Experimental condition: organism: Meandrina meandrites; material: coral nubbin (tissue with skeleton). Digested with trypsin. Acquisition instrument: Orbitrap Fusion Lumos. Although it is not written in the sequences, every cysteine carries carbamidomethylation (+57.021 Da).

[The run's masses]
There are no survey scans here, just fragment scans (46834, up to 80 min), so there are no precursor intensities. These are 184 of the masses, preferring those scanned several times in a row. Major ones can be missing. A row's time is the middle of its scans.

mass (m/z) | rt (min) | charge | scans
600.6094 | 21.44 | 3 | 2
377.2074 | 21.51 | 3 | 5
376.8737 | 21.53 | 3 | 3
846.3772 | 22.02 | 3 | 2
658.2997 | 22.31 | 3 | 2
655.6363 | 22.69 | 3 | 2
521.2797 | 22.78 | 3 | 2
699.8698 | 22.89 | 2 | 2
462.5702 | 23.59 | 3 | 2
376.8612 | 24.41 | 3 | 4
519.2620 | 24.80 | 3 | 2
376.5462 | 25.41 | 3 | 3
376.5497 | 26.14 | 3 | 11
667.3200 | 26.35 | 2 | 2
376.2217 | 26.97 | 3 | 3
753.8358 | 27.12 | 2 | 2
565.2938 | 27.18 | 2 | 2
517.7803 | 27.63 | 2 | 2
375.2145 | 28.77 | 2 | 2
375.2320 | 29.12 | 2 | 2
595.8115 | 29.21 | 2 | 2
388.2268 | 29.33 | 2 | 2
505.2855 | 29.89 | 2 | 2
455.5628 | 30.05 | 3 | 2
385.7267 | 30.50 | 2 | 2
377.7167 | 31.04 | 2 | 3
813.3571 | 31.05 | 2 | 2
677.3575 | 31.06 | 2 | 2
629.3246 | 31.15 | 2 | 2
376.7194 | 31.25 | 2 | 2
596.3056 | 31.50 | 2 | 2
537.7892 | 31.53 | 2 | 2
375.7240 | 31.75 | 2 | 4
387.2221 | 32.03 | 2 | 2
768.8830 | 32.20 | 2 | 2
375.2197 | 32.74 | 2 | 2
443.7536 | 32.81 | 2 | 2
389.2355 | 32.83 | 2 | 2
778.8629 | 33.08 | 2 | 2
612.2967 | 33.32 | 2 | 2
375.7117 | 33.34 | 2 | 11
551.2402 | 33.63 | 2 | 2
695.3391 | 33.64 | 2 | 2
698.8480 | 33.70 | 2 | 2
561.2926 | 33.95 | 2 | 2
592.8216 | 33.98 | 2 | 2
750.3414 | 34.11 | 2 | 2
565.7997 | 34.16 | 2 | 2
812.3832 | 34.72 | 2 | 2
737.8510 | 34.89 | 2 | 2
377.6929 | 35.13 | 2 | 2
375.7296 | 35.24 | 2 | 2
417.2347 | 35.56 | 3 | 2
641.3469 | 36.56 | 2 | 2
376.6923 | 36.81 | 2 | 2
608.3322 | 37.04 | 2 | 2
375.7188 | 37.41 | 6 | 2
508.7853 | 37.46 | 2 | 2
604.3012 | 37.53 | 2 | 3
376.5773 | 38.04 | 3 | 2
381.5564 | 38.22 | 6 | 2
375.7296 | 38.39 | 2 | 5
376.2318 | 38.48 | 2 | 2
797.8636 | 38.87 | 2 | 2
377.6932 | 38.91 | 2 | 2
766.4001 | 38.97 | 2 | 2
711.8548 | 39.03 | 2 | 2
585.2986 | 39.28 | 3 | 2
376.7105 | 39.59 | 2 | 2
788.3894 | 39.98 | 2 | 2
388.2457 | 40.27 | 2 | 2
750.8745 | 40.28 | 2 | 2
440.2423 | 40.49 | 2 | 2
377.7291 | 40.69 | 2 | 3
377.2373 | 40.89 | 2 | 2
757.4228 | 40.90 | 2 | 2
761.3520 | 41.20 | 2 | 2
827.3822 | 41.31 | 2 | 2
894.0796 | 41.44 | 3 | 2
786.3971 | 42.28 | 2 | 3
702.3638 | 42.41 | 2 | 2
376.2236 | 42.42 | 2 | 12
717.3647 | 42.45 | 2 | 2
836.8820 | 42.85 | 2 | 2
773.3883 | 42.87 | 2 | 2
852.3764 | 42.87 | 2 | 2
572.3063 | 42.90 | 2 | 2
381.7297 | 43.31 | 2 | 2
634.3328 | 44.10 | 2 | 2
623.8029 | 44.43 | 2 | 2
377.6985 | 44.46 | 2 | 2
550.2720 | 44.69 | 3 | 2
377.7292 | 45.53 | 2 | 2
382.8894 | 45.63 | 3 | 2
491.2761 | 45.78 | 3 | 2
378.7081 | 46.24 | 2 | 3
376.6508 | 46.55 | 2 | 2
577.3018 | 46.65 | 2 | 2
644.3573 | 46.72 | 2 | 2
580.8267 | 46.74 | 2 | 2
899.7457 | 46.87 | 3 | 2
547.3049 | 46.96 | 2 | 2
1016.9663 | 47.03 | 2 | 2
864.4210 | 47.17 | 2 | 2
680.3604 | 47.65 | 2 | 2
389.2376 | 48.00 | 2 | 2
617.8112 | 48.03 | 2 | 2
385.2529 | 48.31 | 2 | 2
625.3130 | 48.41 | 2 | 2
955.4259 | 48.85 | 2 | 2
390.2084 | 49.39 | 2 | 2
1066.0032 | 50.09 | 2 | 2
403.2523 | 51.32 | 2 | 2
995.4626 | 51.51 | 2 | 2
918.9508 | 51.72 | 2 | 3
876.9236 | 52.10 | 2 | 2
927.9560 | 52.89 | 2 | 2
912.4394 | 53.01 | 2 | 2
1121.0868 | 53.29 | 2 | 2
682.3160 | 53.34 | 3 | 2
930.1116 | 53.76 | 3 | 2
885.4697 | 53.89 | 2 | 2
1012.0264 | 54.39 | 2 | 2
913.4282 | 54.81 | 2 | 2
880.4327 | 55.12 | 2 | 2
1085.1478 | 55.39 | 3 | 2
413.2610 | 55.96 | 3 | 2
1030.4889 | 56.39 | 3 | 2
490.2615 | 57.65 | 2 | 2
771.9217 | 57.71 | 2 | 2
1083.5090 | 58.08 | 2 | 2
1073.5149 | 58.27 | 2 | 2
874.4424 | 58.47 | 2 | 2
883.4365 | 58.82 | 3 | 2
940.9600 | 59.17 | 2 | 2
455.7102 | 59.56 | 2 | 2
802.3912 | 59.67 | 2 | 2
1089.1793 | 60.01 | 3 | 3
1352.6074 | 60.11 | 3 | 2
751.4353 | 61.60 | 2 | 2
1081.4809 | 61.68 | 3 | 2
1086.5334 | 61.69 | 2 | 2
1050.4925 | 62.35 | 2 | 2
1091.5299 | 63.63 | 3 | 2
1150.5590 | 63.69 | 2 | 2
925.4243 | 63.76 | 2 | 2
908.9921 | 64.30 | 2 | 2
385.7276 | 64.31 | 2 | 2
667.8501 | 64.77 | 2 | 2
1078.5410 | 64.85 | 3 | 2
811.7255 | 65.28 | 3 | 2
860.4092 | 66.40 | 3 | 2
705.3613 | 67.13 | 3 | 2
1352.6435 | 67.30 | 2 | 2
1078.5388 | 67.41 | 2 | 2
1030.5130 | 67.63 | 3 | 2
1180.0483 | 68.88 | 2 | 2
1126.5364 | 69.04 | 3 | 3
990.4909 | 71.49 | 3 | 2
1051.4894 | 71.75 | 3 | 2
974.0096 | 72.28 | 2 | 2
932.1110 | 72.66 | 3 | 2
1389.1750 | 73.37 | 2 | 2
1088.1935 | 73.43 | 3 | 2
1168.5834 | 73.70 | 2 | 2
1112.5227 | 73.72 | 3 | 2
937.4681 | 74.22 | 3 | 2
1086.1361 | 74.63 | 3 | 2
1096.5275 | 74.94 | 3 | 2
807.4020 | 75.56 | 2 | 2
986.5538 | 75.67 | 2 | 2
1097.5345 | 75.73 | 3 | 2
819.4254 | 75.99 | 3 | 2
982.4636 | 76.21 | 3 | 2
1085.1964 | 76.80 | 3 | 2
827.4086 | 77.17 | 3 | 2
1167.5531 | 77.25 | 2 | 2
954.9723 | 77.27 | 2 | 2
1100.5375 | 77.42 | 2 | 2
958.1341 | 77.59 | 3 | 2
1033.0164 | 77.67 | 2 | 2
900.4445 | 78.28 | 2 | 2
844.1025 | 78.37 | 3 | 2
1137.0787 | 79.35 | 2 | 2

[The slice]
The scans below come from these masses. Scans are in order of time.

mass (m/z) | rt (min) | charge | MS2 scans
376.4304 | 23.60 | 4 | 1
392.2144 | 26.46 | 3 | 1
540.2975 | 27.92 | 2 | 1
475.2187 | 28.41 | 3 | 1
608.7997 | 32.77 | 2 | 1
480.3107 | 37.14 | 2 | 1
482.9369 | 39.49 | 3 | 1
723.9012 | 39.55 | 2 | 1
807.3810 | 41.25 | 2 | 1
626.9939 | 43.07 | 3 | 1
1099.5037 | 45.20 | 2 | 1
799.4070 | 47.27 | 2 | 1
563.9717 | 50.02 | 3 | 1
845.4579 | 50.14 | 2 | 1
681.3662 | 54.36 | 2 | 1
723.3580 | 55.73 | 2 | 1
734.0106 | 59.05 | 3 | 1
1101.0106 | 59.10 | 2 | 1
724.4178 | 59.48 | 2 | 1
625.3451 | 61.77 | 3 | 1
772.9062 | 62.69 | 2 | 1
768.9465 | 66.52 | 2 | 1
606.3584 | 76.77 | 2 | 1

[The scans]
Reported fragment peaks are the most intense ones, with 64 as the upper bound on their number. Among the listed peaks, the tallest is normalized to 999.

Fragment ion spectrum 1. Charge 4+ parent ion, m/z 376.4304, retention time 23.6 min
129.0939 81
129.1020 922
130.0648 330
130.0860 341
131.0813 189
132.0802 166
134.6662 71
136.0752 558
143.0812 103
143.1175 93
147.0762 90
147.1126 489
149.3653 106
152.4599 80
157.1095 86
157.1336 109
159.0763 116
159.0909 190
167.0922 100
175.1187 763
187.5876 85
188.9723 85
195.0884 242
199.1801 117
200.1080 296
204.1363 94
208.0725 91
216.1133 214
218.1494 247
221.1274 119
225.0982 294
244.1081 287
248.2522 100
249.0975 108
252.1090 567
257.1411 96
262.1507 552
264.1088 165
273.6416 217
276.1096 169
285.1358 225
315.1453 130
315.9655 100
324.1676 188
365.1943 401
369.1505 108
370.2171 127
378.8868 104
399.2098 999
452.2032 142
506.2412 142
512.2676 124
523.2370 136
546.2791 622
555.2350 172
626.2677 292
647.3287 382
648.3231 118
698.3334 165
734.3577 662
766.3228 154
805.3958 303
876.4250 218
What each peak is:
175.1187	y(1) +R
262.1507	y(2) +S
399.2098	y(3) +H
200.1080	y(3)++
546.2791	y(4) +F
273.6416	y(4)++
647.3287	y(5) +T
324.1676	y(5)++
734.3577	y(6) +S
805.3958	y(7) +A
876.4250	y(8) +A
159.0763	b(2) +AS
626.2677	b(6)
157.1095	y(1)-H2O
131.0813	a(2)
143.0812	int. AA
167.0922	int. HG-CO
195.0884	int. HG
216.1133	int. GW-CO
225.0982	int. SH
244.1081	int. GW
257.1411	int. FH-CO
285.1358	int. FH
315.1453	int. GWA
369.1505	int. SSHG
452.2032	int. HGWA
159.0909	imm W
Top candidate: ASSHGWAASTFHSR via the M+1 peak
Match confidence: 99%

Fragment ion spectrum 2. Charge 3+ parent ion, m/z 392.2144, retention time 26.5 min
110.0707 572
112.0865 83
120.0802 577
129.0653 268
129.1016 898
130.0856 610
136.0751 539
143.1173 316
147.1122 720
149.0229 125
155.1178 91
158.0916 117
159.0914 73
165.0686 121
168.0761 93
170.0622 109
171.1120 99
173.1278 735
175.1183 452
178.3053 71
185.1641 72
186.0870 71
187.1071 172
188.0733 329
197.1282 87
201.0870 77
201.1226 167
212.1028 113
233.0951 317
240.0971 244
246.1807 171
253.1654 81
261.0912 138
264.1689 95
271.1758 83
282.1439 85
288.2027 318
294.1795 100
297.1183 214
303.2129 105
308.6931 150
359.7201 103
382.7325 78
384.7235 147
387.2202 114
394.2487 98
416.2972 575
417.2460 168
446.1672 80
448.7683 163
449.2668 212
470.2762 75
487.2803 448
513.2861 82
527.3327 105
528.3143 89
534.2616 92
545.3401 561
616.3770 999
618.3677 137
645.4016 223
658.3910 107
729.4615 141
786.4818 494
What each peak is:
147.1122	y(1) +K
303.2129	y(2) +R
416.2972	y(3) +L
545.3401	y(4) +E
616.3770	y(5) +A
308.6931	y(5)++
729.4615	y(6) +L
786.4818	y(7) +G
261.0912	b(2) +ME
446.1672	b(4) +QG
129.1016	y(1)-H2O
130.0856	y(1)-NH3
527.3327	y(4)-H2O
528.3143	y(4)-NH3
264.1689	y(4)-H2O++
448.7683	y(8)-H2O++
513.2861	y(9)-H2O++
233.0951	a(2)
112.0865	imm R-NH3
Top candidate: MEQGLAELRK
Match confidence: 99%

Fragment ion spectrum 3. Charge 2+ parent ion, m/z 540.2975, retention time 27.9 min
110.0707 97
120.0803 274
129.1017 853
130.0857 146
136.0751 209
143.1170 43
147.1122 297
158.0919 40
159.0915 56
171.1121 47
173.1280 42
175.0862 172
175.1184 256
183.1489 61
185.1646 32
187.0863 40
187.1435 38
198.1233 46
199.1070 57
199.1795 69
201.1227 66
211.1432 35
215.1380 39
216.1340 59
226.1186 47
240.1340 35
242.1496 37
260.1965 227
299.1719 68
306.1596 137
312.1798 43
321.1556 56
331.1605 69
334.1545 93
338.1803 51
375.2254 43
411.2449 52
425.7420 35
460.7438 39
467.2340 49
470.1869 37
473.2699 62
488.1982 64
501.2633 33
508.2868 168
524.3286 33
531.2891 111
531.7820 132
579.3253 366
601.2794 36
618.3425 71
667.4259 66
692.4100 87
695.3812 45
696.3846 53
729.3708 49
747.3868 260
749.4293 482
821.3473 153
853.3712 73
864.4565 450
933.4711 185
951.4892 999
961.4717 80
What each peak is:
175.1184	y(1) +R
338.1803	y(2) +Y
508.2868	y(4) +GL
579.3253	y(5) +A
692.4100	y(6) +I
749.4293	y(7) +G
864.4565	y(8) +D
951.4892	y(9) +S
216.1340	b(2) +KS
331.1605	b(3) +D
501.2633	b(5) +GI
158.0919	y(1)-NH3
321.1556	y(2)-NH3
933.4711	y(9)-H2O
198.1233	b(2)-H2O
199.1070	b(2)-NH3
306.1596	b(7)-H2O++
473.2699	a(5)
531.2891	prec-H2O++
531.7820	prec-NH3++
143.1170	int. GI-CO
171.1121	int. GI
242.1496	int. GIA
299.1719	int. GIAG
136.0751	imm Y
Top candidate: KSDGIAGLYR
Match confidence: 99%

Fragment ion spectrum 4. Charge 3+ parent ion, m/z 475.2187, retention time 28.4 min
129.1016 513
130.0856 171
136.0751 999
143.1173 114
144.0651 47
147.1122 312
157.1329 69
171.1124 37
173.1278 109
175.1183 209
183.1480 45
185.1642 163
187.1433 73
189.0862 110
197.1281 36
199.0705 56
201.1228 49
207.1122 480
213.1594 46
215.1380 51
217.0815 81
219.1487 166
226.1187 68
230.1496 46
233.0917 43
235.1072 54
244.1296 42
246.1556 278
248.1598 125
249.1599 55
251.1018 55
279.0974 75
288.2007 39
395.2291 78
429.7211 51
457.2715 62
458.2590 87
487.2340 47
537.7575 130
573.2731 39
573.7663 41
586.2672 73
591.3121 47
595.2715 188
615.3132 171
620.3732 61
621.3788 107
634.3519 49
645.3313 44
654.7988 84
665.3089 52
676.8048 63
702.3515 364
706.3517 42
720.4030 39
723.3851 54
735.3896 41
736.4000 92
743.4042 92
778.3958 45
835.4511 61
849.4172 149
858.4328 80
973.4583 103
What each peak is:
175.1183	y(1) +R
615.3132	y(5)
743.4042	y(6) +K
858.4328	y(7) +N[Deamidated]
429.7211	y(7)++
973.4583	y(8) +D
487.2340	y(8)++
537.7575	y(9)++ +T
595.2715	y(10)++ +D
235.1072	b(2) +SF
586.2672	y(10)-H2O++
207.1122	a(2)
Top candidate: SFDTDN[Deamidated]KLDPDR
Match confidence: 99%

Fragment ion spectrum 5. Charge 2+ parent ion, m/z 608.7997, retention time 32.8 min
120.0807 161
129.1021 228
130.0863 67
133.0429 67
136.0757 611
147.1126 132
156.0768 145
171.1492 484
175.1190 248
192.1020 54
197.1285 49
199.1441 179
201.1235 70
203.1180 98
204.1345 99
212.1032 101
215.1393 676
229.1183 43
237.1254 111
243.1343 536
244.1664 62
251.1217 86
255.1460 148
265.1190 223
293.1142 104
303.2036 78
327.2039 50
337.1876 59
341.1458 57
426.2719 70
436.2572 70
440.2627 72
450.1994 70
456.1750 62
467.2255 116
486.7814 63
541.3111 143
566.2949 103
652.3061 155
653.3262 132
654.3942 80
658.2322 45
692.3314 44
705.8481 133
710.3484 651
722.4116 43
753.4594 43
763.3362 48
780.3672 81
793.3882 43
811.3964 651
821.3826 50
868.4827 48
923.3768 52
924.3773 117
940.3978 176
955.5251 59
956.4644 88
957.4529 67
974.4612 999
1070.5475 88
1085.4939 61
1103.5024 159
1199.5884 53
What each peak is:
175.1190	y(1) +R
467.2255	y(3) +YE
566.2949	y(4) +V
653.3262	y(5) +S
710.3484	y(6) +G
811.3964	y(7) +T
974.4612	y(8) +Y
1103.5024	y(9) +E
243.1343	b(2) +LE
450.1994	y(3)-NH3
692.3314	y(6)-H2O
793.3882	y(7)-H2O
1085.4939	y(9)-H2O
215.1393	a(2)
237.1254	int. YT-CO
265.1190	int. YT
293.1142	int. EY
136.0757	imm Y
Top candidate: LEYTGSVYER
Match confidence: 99%

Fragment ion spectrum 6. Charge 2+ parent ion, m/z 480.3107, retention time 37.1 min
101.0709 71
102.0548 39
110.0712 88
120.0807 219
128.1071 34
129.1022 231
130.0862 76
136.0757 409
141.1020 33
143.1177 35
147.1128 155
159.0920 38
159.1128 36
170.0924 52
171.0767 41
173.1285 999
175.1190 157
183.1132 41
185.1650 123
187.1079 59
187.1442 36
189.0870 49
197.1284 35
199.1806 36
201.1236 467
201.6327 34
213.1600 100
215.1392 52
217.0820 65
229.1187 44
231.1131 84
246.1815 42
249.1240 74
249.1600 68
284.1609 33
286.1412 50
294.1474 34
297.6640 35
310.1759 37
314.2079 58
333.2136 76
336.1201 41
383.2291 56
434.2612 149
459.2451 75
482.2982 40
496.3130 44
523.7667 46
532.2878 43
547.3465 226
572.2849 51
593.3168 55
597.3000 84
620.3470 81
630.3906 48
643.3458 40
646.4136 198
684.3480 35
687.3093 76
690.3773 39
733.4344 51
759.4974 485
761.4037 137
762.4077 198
What each peak is:
147.1128	y(1) +K
246.1815	y(2) +V
333.2136	y(3) +S
434.2612	y(4) +T
547.3465	y(5) +I
646.4136	y(6) +V
759.4974	y(7) +L
201.1236	b(2) +TV
314.2079	b(3) +L
129.1022	y(1)-H2O
130.0862	y(1)-NH3
183.1132	b(2)-H2O
173.1285	a(2)
159.1128	int. SV-CO
171.0767	int. TS-H2O
185.1650	int. VL-CO
187.1079	int. SV
187.1442	int. IT-CO
189.0870	int. TS
197.1284	int. IT-H2O
213.1600	int. VL
215.1392	int. IT
Top candidate: TVLVITSVK
Match confidence: 98%

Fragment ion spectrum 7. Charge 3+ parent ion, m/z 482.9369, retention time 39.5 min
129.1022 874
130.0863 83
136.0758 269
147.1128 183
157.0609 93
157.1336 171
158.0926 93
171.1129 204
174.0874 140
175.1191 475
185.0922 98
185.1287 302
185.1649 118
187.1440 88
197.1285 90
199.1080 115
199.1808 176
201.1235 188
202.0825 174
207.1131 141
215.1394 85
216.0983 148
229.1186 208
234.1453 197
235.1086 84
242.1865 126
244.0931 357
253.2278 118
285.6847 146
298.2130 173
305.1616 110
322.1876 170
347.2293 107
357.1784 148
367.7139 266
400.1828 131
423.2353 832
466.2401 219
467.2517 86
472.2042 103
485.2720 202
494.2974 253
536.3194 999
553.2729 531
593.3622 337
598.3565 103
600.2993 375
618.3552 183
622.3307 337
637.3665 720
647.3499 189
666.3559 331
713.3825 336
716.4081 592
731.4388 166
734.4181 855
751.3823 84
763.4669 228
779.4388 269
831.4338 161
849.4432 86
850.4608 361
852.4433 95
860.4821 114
What each peak is:
175.1191	y(1) +R
322.1876	y(2) +F
423.2353	y(3) +T
536.3194	y(4) +L
637.3665	y(5) +T
734.4181	y(6) +P
367.7139	y(6)++
849.4432	y(7) +D
242.1865	b(2) +IK
598.3565	b(5) +NE[Methyl]V
713.3825	b(6) +D
158.0926	y(1)-NH3
305.1616	y(2)-NH3
716.4081	y(6)-H2O
831.4338	y(7)-H2O
357.1784	int. NE[Methyl]V
472.2042	int. NE[Methyl]VD
485.2720	int. KNE[Methyl]V
Top candidate: IKNE[Methyl]VDPTLTFR
Match confidence: 50%
Could also be: IKNEVD[Methyl]PTLTFR (confidence 15%)
Localization is not certain.

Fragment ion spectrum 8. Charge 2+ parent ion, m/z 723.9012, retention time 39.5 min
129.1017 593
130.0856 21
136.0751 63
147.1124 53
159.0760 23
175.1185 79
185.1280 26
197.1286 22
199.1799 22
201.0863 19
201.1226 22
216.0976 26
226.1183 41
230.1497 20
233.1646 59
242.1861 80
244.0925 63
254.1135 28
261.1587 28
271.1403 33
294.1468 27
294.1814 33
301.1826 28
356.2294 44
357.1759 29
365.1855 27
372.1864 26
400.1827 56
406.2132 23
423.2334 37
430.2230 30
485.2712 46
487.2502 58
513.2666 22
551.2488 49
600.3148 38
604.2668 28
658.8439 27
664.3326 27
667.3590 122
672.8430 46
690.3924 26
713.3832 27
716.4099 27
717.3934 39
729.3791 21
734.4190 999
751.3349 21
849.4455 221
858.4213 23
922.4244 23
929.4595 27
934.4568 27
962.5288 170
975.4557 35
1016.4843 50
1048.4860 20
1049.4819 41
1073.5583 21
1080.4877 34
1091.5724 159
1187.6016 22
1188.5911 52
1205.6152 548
What each peak is: none made
Top candidate: no confident match

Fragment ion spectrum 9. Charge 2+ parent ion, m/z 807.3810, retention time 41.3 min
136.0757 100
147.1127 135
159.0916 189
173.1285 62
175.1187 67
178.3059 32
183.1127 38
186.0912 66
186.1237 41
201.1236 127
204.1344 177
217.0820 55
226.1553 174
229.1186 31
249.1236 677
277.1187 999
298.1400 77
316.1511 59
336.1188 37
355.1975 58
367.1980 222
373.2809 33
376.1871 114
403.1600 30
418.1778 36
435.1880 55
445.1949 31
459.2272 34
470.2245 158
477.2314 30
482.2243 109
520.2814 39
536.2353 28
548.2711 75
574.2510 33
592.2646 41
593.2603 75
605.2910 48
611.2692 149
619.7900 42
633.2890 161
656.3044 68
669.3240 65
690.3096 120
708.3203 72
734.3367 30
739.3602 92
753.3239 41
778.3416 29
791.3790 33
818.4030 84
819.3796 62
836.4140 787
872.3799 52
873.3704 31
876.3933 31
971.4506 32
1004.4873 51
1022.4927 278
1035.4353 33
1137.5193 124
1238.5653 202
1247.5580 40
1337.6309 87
What each peak is: none made
Top candidate: no reliable match

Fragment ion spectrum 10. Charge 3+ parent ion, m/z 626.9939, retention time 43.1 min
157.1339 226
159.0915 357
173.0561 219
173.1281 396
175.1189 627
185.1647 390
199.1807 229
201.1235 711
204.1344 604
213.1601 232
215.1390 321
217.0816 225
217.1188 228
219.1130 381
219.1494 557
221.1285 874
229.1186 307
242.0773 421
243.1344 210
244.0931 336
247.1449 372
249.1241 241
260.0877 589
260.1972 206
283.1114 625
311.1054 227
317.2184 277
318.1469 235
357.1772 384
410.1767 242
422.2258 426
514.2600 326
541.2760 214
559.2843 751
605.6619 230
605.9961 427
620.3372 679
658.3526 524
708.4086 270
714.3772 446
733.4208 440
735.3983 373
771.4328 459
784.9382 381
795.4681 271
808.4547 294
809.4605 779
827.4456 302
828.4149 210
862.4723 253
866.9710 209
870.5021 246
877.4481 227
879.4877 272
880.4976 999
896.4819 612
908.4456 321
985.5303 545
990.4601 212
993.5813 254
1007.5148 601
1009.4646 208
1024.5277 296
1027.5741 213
What each peak is:
422.2258	y(4)
559.2843	y(5) +H
658.3526	y(6) +V
771.4328	y(7) +L
870.5021	y(8) +V
985.5303	y(9) +D
735.3983	y(13)++
784.9382	y(14)++ +V
311.1054	b(2) +M[Oxidation]Y
410.1767	b(3) +V
1009.4646	b(8)
217.1188	y(2)-NH3
159.0915	y(3)-H2O++
541.2760	y(5)-H2O
283.1114	a(2)
605.6619	prec-CH4SO+++
357.1772	int. DQL
605.9961	prec-CH4SO+++ isotope
Top candidate: M[Oxidation]YVDQLKDVLVHSTSK
Match confidence: 99%

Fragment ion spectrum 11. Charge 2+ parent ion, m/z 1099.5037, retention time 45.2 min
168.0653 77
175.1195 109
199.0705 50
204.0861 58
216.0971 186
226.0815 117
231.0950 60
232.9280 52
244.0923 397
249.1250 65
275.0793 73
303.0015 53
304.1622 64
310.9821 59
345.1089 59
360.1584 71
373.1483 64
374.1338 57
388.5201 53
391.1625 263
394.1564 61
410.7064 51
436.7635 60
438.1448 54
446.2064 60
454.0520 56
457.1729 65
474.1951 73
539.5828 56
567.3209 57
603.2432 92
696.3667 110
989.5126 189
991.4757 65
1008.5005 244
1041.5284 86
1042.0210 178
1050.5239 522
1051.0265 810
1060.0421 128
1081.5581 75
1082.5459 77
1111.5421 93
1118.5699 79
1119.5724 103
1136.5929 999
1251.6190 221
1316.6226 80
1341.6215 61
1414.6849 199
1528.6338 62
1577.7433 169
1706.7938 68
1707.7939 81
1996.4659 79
What each peak is:
567.3209	y(4)
696.3667	y(5) +E
1136.5929	y(9)
1251.6190	y(10) +D
1414.6849	y(11) +Y
1577.7433	y(12) +Y
1706.7938	y(13) +E
244.0923	b(2) +NE
391.1625	b(3) +F
1119.5724	y(9)-NH3
226.0815	b(2)-H2O
373.1483	b(3)-H2O
374.1338	b(3)-NH3
474.1951	b(4)-H2O
603.2432	b(5)-H2O
216.0971	a(2)
231.0950	int. TE
249.1250	int. FT
1707.7939	y(13) isotope
Top candidate: NEFTEYYDPTLEETYRK
Match confidence: 99%

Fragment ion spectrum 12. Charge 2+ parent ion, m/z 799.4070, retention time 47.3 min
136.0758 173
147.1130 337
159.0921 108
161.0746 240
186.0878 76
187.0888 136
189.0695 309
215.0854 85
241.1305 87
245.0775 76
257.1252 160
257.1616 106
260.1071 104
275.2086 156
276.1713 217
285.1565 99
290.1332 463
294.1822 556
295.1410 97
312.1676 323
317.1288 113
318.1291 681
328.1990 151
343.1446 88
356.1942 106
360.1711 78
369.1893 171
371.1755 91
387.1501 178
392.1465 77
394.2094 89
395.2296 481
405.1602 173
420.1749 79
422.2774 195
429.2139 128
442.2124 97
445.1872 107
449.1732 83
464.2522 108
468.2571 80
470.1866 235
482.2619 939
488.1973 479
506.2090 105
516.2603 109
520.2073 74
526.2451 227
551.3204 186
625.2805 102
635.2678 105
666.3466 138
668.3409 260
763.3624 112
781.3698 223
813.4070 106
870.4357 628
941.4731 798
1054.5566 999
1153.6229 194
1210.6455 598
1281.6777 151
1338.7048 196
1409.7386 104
What each peak is:
147.1130	y(1) +K
275.2086	y(2) +K
422.2774	y(3) +F
551.3204	y(4) +E
666.3466	y(5) +D
813.4070	y(6) +F
870.4357	y(7) +G
941.4731	y(8) +A
1054.5566	y(9) +L
1153.6229	y(10) +V
1210.6455	y(11) +G
1281.6777	y(12) +A
1338.7048	y(13) +G
1409.7386	y(14) +A
189.0695	b(2) +GM
260.1071	b(3) +A
317.1288	b(4) +G
445.1872	b(6) +AG
526.2451	b(7)-H2O
161.0746	a(2)
186.0878	int. GAG
245.0775	int. DE
257.1252	int. AGAG
276.1713	int. FK
285.1565	int. GAGV
392.1465	int. FDE
Top candidate: GMAGAGVLAGFDEFKK
Match confidence: 99%

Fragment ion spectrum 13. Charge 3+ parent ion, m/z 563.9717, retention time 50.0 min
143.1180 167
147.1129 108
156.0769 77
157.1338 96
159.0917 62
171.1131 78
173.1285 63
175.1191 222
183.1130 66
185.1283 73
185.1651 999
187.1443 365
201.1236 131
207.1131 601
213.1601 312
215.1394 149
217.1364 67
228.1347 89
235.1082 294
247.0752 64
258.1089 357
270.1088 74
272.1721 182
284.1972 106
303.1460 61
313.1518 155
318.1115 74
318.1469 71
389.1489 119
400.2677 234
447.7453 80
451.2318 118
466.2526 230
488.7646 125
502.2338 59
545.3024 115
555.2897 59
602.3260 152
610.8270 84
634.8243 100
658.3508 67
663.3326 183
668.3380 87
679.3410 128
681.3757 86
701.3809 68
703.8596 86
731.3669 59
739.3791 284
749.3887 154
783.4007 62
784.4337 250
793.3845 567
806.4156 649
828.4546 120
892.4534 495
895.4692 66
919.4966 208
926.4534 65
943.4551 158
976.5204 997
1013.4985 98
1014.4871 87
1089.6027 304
What each peak is:
175.1191	y(1) +R
272.1721	y(2) +P
400.2677	y(3) +K
602.3260	y(5) +SD
749.3887	y(6) +F
806.4156	y(7) +G
919.4966	y(8) +L
976.5204	y(9) +G
488.7646	y(9)++
1089.6027	y(10) +L
545.3024	y(10)++
610.8270	y(11)++ +M
668.3380	y(12)++ +D
703.8596	y(13)++ +A
739.3791	y(14)++ +A
213.1601	b(2) +VI
284.1972	b(3) +A
185.1651	a(2)
143.1180	int. LG-CO
157.1338	int. IA-CO
171.1131	int. LG
185.1283	int. IA
207.1131	int. FS-CO
228.1347	int. GLG
235.1082	int. FS
247.0752	int. DM
258.1089	int. AAD
318.1115	int. ADM
389.1489	int. AADM
Top candidate: VIAADMLGLGFSDKPR
Match confidence: 99%

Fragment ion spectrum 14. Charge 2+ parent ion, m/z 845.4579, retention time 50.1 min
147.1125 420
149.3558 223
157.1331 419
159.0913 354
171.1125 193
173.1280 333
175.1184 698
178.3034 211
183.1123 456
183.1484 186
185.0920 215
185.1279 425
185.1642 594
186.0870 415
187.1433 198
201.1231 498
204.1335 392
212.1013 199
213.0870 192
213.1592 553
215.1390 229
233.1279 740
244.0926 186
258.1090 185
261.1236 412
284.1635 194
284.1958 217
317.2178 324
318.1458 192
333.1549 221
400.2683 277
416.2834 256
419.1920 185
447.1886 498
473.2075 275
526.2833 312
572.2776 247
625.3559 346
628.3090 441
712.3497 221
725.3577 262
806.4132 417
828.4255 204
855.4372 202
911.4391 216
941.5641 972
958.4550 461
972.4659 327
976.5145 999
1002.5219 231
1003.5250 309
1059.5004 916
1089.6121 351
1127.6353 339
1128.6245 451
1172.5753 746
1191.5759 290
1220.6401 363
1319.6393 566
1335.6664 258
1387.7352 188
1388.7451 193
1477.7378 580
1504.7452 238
Same neutral mass as scan 13, in a different charge state and at about the same time. Shared peaks include scan 13's b(2), b(3), y(1), y(3), y(7) and y(9).
What each peak is:
175.1184	y(1) +R
400.2683	y(3) +KP
806.4132	y(7)
976.5145	y(9) +GL
1220.6401	y(11) +ML
1335.6664	y(12) +D
1477.7378	y(14) +AA
213.1592	b(2) +VI
284.1958	b(3) +A
185.1642	a(2)
258.1090	int. AAD
Top candidate: VIAADMLGLGFSDKPR
Match confidence: 99%

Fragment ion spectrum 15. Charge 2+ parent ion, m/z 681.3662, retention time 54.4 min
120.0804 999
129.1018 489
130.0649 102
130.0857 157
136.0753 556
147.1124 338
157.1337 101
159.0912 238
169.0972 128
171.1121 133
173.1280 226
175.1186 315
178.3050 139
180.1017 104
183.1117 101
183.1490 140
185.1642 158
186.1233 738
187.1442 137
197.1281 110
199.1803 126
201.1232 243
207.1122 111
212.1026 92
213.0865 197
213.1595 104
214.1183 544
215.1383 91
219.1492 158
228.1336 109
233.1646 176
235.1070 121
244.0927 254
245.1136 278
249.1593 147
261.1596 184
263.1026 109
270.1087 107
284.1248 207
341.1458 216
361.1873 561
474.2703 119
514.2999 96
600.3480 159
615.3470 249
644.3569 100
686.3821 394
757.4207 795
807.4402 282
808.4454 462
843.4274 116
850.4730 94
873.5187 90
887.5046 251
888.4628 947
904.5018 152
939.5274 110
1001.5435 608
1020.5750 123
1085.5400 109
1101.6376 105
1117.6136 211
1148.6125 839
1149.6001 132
What each peak is:
245.1136	y(2) +PE
514.2999	y(4) +LR
615.3470	y(5) +T
686.3821	y(6) +A
757.4207	y(7) +A
888.4628	y(8) +M
1001.5435	y(9) +L
1148.6125	y(10) +F
214.1183	b(2) +NV
361.1873	b(3) +F
474.2703	b(4) +L
1117.6136	b(10)
186.1233	a(2)
187.1442	int. TL-CO
197.1281	int. TL-H2O
215.1383	int. TL
233.1646	int. FL-CO
261.1596	int. FL
120.0804	imm F
Top candidate: NVFLMAATLRPE
Match confidence: 99%

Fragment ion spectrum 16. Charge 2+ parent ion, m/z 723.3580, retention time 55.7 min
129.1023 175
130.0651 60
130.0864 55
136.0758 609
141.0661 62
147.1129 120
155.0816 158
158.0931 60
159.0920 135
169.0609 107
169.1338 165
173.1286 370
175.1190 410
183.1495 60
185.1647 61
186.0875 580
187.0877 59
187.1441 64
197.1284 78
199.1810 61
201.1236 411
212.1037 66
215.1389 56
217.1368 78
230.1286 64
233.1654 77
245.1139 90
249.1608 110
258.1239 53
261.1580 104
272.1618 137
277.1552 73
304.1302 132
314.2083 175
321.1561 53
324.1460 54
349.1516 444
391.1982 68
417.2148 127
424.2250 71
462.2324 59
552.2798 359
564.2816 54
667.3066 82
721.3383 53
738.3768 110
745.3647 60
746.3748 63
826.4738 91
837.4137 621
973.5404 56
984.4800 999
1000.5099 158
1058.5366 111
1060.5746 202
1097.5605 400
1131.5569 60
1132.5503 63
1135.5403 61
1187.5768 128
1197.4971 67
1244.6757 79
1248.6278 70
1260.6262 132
What each peak is:
175.1190	y(1) +R
552.2798	y(4) +YVD
667.3066	y(5) +D
837.4137	y(7) +LG
984.4800	y(8) +F
1097.5605	y(9) +L
1260.6262	y(10) +Y
186.0875	b(2) +AN
349.1516	b(3) +Y
462.2324	b(4) +L
169.0609	b(2)-NH3
158.0931	a(2)
321.1561	a(3)
233.1654	int. LF-CO
249.1608	int. YL-CO
261.1580	int. LF
277.1552	int. YL
391.1982	int. NYL
424.2250	int. YLF
136.0758	imm Y
Top candidate: ANYLFLGDYVDR
Match confidence: 99%

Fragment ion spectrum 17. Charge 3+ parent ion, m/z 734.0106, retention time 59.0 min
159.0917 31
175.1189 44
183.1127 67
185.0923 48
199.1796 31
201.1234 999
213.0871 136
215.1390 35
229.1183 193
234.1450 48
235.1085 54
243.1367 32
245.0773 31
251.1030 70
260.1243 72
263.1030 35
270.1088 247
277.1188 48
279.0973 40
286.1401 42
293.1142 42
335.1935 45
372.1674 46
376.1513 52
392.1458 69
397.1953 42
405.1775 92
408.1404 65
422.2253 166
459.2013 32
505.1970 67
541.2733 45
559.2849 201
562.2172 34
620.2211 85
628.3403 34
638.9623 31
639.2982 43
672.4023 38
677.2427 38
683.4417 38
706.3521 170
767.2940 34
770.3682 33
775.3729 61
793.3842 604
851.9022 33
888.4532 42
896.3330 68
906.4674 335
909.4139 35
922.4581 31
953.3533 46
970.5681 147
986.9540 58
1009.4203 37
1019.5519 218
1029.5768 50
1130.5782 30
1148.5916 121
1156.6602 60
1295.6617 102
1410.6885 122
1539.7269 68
What each peak is:
234.1450	y(2) +SK
335.1935	y(3) +T
422.2253	y(4) +S
559.2849	y(5) +H
706.3521	y(6) +F
793.3842	y(7) +S
397.1953	y(7)++
906.4674	y(8) +I
1019.5519	y(9) +L
1148.5916	y(10) +E
1295.6617	y(11) +F
1410.6885	y(12) +D
1539.7269	y(13) +E
770.3682	y(13)++
851.9022	y(14)++ +Y
909.4139	y(15)++ +D
638.9623	y(16)+++ +P
229.1183	b(2) +DL
286.1401	b(3) +G
541.2733	y(5)-H2O
775.3729	y(7)-H2O
888.4532	y(8)-H2O
1130.5782	y(10)-H2O
201.1234	a(2)
185.0923	int. PD-CO
213.0871	int. PD
235.1085	int. SF
245.0773	int. ED
251.1030	int. DY-CO
263.1030	int. DF
270.1088	int. GPD
277.1188	int. FE
279.0973	int. DY
293.1142	int. YE
372.1674	int. SFH
376.1513	int. PDY
392.1458	int. EDF
408.1404	int. DYE
459.2013	int. SFHS
620.2211	int. PDYED
639.2982	y(16)+++ isotope
Top candidate: DLGPDYEDFELISFHSTSK
Match confidence: 99%

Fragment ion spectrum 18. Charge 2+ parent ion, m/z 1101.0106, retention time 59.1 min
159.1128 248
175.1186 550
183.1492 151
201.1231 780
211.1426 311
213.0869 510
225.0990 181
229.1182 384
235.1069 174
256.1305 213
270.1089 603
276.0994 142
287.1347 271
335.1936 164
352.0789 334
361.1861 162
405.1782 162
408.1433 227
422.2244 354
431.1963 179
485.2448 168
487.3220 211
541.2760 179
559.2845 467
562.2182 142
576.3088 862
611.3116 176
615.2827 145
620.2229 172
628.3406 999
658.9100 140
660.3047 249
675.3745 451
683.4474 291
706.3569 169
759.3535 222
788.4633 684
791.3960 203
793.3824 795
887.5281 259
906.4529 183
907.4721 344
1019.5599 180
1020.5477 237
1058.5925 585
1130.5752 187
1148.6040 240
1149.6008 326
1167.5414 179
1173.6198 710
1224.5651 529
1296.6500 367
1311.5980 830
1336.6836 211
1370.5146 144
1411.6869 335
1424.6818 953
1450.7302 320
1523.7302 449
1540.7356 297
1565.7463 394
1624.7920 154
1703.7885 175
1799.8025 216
What each peak is:
335.1936	y(3) +TSK
422.2244	y(4) +S
559.2845	y(5) +H
706.3569	y(6) +F
793.3824	y(7) +S
906.4529	y(8) +I
1019.5599	y(9) +L
1148.6040	y(10) +E
229.1182	b(2) +DL
541.2760	y(5)-H2O
1130.5752	y(10)-H2O
1799.8025	y(15)-H2O
201.1231	a(2)
1149.6008	y(10) isotope
Top candidate: DLGPDYEDFELISFHSTSK via the M+1 peak
Match confidence: 99%

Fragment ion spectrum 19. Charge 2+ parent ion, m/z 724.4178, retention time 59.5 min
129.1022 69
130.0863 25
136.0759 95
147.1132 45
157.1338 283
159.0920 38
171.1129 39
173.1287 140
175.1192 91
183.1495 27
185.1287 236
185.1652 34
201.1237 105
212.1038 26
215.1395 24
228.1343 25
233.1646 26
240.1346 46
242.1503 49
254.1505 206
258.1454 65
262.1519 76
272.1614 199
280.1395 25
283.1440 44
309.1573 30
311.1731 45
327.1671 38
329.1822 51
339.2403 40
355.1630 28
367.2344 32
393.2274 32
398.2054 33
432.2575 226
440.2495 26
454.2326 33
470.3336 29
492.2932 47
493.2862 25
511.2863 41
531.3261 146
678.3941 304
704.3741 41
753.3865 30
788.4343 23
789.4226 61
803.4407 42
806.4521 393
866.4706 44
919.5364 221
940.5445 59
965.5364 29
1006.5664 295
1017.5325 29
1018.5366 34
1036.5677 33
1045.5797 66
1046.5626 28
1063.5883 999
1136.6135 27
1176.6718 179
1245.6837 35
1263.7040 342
What each peak is:
175.1192	y(1) +R
262.1519	y(2) +S
432.2575	y(4) +GL
531.3261	y(5) +V
678.3941	y(6) +F
806.4521	y(7) +Q
919.5364	y(8) +L
1006.5664	y(9) +S
1063.5883	y(10) +G
1176.6718	y(11) +L
1263.7040	y(12) +S
185.1287	b(2) +AL
272.1614	b(3) +S
789.4226	y(7)-NH3
1045.5797	y(10)-H2O
1046.5626	y(10)-NH3
254.1505	b(3)-H2O
367.2344	b(4)-H2O
511.2863	b(6)-H2O
157.1338	a(2)
171.1129	int. LG
173.1287	int. LS-CO
201.1237	int. LS
240.1346	int. SLG-H2O
242.1503	int. LQ
258.1454	int. SLG
311.1731	int. SLQ-H2O
329.1822	int. SLQ
Top candidate: ALSLGSLQFVGLSR
Match confidence: 99%

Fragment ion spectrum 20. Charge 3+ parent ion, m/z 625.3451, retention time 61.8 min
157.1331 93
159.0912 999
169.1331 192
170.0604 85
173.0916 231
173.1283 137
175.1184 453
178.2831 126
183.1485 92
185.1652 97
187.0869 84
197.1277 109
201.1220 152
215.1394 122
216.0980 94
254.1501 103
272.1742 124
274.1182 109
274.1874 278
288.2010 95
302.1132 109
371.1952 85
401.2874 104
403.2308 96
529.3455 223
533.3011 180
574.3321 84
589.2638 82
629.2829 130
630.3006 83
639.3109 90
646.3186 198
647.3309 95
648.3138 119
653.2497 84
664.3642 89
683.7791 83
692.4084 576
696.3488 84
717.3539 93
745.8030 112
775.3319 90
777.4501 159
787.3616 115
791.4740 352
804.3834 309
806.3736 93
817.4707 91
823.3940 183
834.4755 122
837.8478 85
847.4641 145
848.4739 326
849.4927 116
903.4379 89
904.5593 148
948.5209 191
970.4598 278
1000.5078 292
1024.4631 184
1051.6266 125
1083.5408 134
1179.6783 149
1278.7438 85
What each peak is:
175.1184	y(1) +R
288.2010	y(2) +L
401.2874	y(3) +I
529.3455	y(4) +Q
692.4084	y(5) +Y
791.4740	y(6) +V
904.5593	y(7) +L
1051.6266	y(8) +F
1179.6783	y(9) +Q
1278.7438	y(10) +V
215.1394	b(2) +LT
823.3940	b(7)
970.4598	b(8) +F
1083.5408	b(9) +L
197.1277	b(2)-H2O
806.3736	b(7)-NH3
Top candidate: LTDEHVQFLVYQILR
Match confidence: 99%

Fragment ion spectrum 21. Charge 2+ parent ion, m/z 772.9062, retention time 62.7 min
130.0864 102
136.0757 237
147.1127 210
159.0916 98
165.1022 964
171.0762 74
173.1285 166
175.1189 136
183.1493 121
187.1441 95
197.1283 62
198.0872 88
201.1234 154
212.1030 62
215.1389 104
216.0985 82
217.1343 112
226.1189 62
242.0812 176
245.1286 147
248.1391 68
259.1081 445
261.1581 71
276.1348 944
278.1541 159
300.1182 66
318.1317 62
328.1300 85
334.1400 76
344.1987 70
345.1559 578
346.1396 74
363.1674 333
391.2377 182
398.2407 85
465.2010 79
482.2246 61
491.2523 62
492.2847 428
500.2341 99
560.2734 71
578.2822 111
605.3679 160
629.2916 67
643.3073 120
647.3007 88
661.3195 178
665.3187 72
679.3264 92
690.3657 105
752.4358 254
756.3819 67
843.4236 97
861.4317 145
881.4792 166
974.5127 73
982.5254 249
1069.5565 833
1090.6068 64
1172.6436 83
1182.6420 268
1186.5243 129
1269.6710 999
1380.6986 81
What each peak is:
147.1127	y(1) +K
278.1541	y(2) +M
391.2377	y(3) +L
492.2847	y(4) +T
605.3679	y(5) +L
752.4358	y(6) +F
881.4792	y(7) +E
982.5254	y(8) +T
1069.5565	y(9) +S
1182.6420	y(10) +I
1269.6710	y(11) +S
276.1348	b(2) +FQ
363.1674	b(3) +S
130.0864	y(1)-NH3
690.3657	y(12)-H2O++
259.1081	b(2)-NH3
345.1559	b(3)-H2O
346.1396	b(3)-NH3
647.3007	b(6)-NH3
1380.6986	b(12)-H2O
248.1391	a(2)
173.1285	int. SI-CO
187.1441	int. LT-CO
197.1283	int. LT-H2O
198.0872	int. QS-H2O
201.1234	int. SI
215.1389	int. LT
216.0985	int. QS
261.1581	int. FL
300.1182	int. STE-H2O
318.1317	int. STE
465.2010	int. STEF
491.2523	int. TEFL
Top candidate: FQSISTEFLTLMK
Match confidence: 99%

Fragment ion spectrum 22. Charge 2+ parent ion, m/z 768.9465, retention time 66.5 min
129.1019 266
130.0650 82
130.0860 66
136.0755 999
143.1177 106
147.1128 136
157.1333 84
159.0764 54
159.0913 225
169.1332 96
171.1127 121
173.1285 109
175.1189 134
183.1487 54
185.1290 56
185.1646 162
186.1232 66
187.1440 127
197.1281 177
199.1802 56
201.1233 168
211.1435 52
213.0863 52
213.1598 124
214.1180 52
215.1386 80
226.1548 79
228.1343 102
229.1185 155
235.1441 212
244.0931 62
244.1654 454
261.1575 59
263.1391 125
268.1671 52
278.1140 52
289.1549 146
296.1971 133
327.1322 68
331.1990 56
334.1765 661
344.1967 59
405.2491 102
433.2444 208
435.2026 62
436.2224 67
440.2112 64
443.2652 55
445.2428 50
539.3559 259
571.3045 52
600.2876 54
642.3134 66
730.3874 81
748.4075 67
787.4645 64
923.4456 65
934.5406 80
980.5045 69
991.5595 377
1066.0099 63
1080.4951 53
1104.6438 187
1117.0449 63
What each peak is:
147.1128	y(1) +K
244.1654	y(2) +P
539.3559	y(5) +PVV
787.4645	y(7) +TF
934.5406	y(8) +F
991.5595	y(9) +G
1104.6438	y(10) +I
171.1127	b(2) +GI
334.1765	b(3) +Y
433.2444	b(4) +V
129.1019	y(1)-H2O
130.0860	y(1)-NH3
226.1548	y(2)-H2O
143.1177	a(2)
405.2491	a(4)
169.1332	int. PV-CO
185.1646	int. VI-CO
197.1281	int. PV
213.1598	int. VI
235.1441	int. YV-CO
263.1391	int. YV
296.1971	int. PVV
344.1967	int. FPV
443.2652	int. FPVV
445.2428	int. TFPV
136.0755	imm Y
Top candidate: GIYVIGFTFPVVPK
Match confidence: 99%

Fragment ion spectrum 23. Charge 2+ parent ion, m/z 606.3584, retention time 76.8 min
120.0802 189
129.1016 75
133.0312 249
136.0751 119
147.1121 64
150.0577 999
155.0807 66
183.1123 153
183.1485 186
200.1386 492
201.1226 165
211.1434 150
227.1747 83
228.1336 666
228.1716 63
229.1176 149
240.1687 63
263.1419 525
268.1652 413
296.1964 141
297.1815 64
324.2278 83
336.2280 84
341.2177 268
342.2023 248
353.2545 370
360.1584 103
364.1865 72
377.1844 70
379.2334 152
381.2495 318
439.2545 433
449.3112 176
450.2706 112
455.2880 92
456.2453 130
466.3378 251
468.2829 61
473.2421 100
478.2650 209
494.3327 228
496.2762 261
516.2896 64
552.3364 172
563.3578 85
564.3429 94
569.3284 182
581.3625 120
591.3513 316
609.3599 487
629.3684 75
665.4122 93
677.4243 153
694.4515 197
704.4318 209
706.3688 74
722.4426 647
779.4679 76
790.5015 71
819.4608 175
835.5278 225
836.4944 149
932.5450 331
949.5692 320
What each peak is:
150.0577	y(1) +M
263.1419	y(2) +L
377.1844	y(3) +N
268.1652	b(3) +LGP
381.2495	b(4) +L
494.3327	b(5) +L
609.3599	b(6) +D
722.4426	b(7) +I
835.5278	b(8) +L
949.5692	b(9) +N
360.1584	y(3)-NH3
473.2421	y(4)-NH3
591.3513	b(6)-H2O
704.4318	b(7)-H2O
932.5450	b(9)-NH3
240.1687	a(3)
353.2545	a(4)
466.3378	a(5)
581.3625	a(6)
694.4515	a(7)
155.0807	int. GP
183.1485	int. PL-CO
200.1386	int. LN-CO
201.1226	int. LD-CO
211.1434	int. PL
227.1747	int. LL
228.1336	int. LN
229.1176	int. LD
324.2278	int. PLL
341.2177	int. ILN
342.2023	int. LLD
439.2545	int. PLLD
455.2880	int. LLDI
456.2453	int. DILN
552.3364	int. PLLDI
Top candidate: LGPLLDILNLM
Match confidence: 99%

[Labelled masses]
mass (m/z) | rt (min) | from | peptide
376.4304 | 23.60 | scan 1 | ASSHGWAASTFHSR via the M+1 peak
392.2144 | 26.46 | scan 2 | MEQGLAELRK
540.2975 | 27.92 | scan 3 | KSDGIAGLYR
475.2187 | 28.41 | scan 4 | SFDTDN[Deamidated]KLDPDR
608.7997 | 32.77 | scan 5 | LEYTGSVYER
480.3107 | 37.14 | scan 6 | TVLVITSVK
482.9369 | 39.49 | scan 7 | IKNE[Methyl]VDPTLTFR (only a guess)
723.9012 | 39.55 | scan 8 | unlabelled
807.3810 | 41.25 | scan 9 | unlabelled
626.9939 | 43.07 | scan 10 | M[Oxidation]YVDQLKDVLVHSTSK
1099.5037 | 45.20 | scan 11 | NEFTEYYDPTLEETYRK
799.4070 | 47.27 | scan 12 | GMAGAGVLAGFDEFKK
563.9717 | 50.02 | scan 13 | VIAADMLGLGFSDKPR
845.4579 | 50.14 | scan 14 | VIAADMLGLGFSDKPR
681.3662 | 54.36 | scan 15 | NVFLMAATLRPE
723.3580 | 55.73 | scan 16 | ANYLFLGDYVDR
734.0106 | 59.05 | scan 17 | DLGPDYEDFELISFHSTSK
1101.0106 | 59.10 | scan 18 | DLGPDYEDFELISFHSTSK via the M+1 peak
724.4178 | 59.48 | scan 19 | ALSLGSLQFVGLSR
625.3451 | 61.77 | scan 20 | LTDEHVQFLVYQILR
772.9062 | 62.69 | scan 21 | FQSISTEFLTLMK
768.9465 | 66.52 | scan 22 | GIYVIGFTFPVVPK
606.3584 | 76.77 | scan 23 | LGPLLDILNLM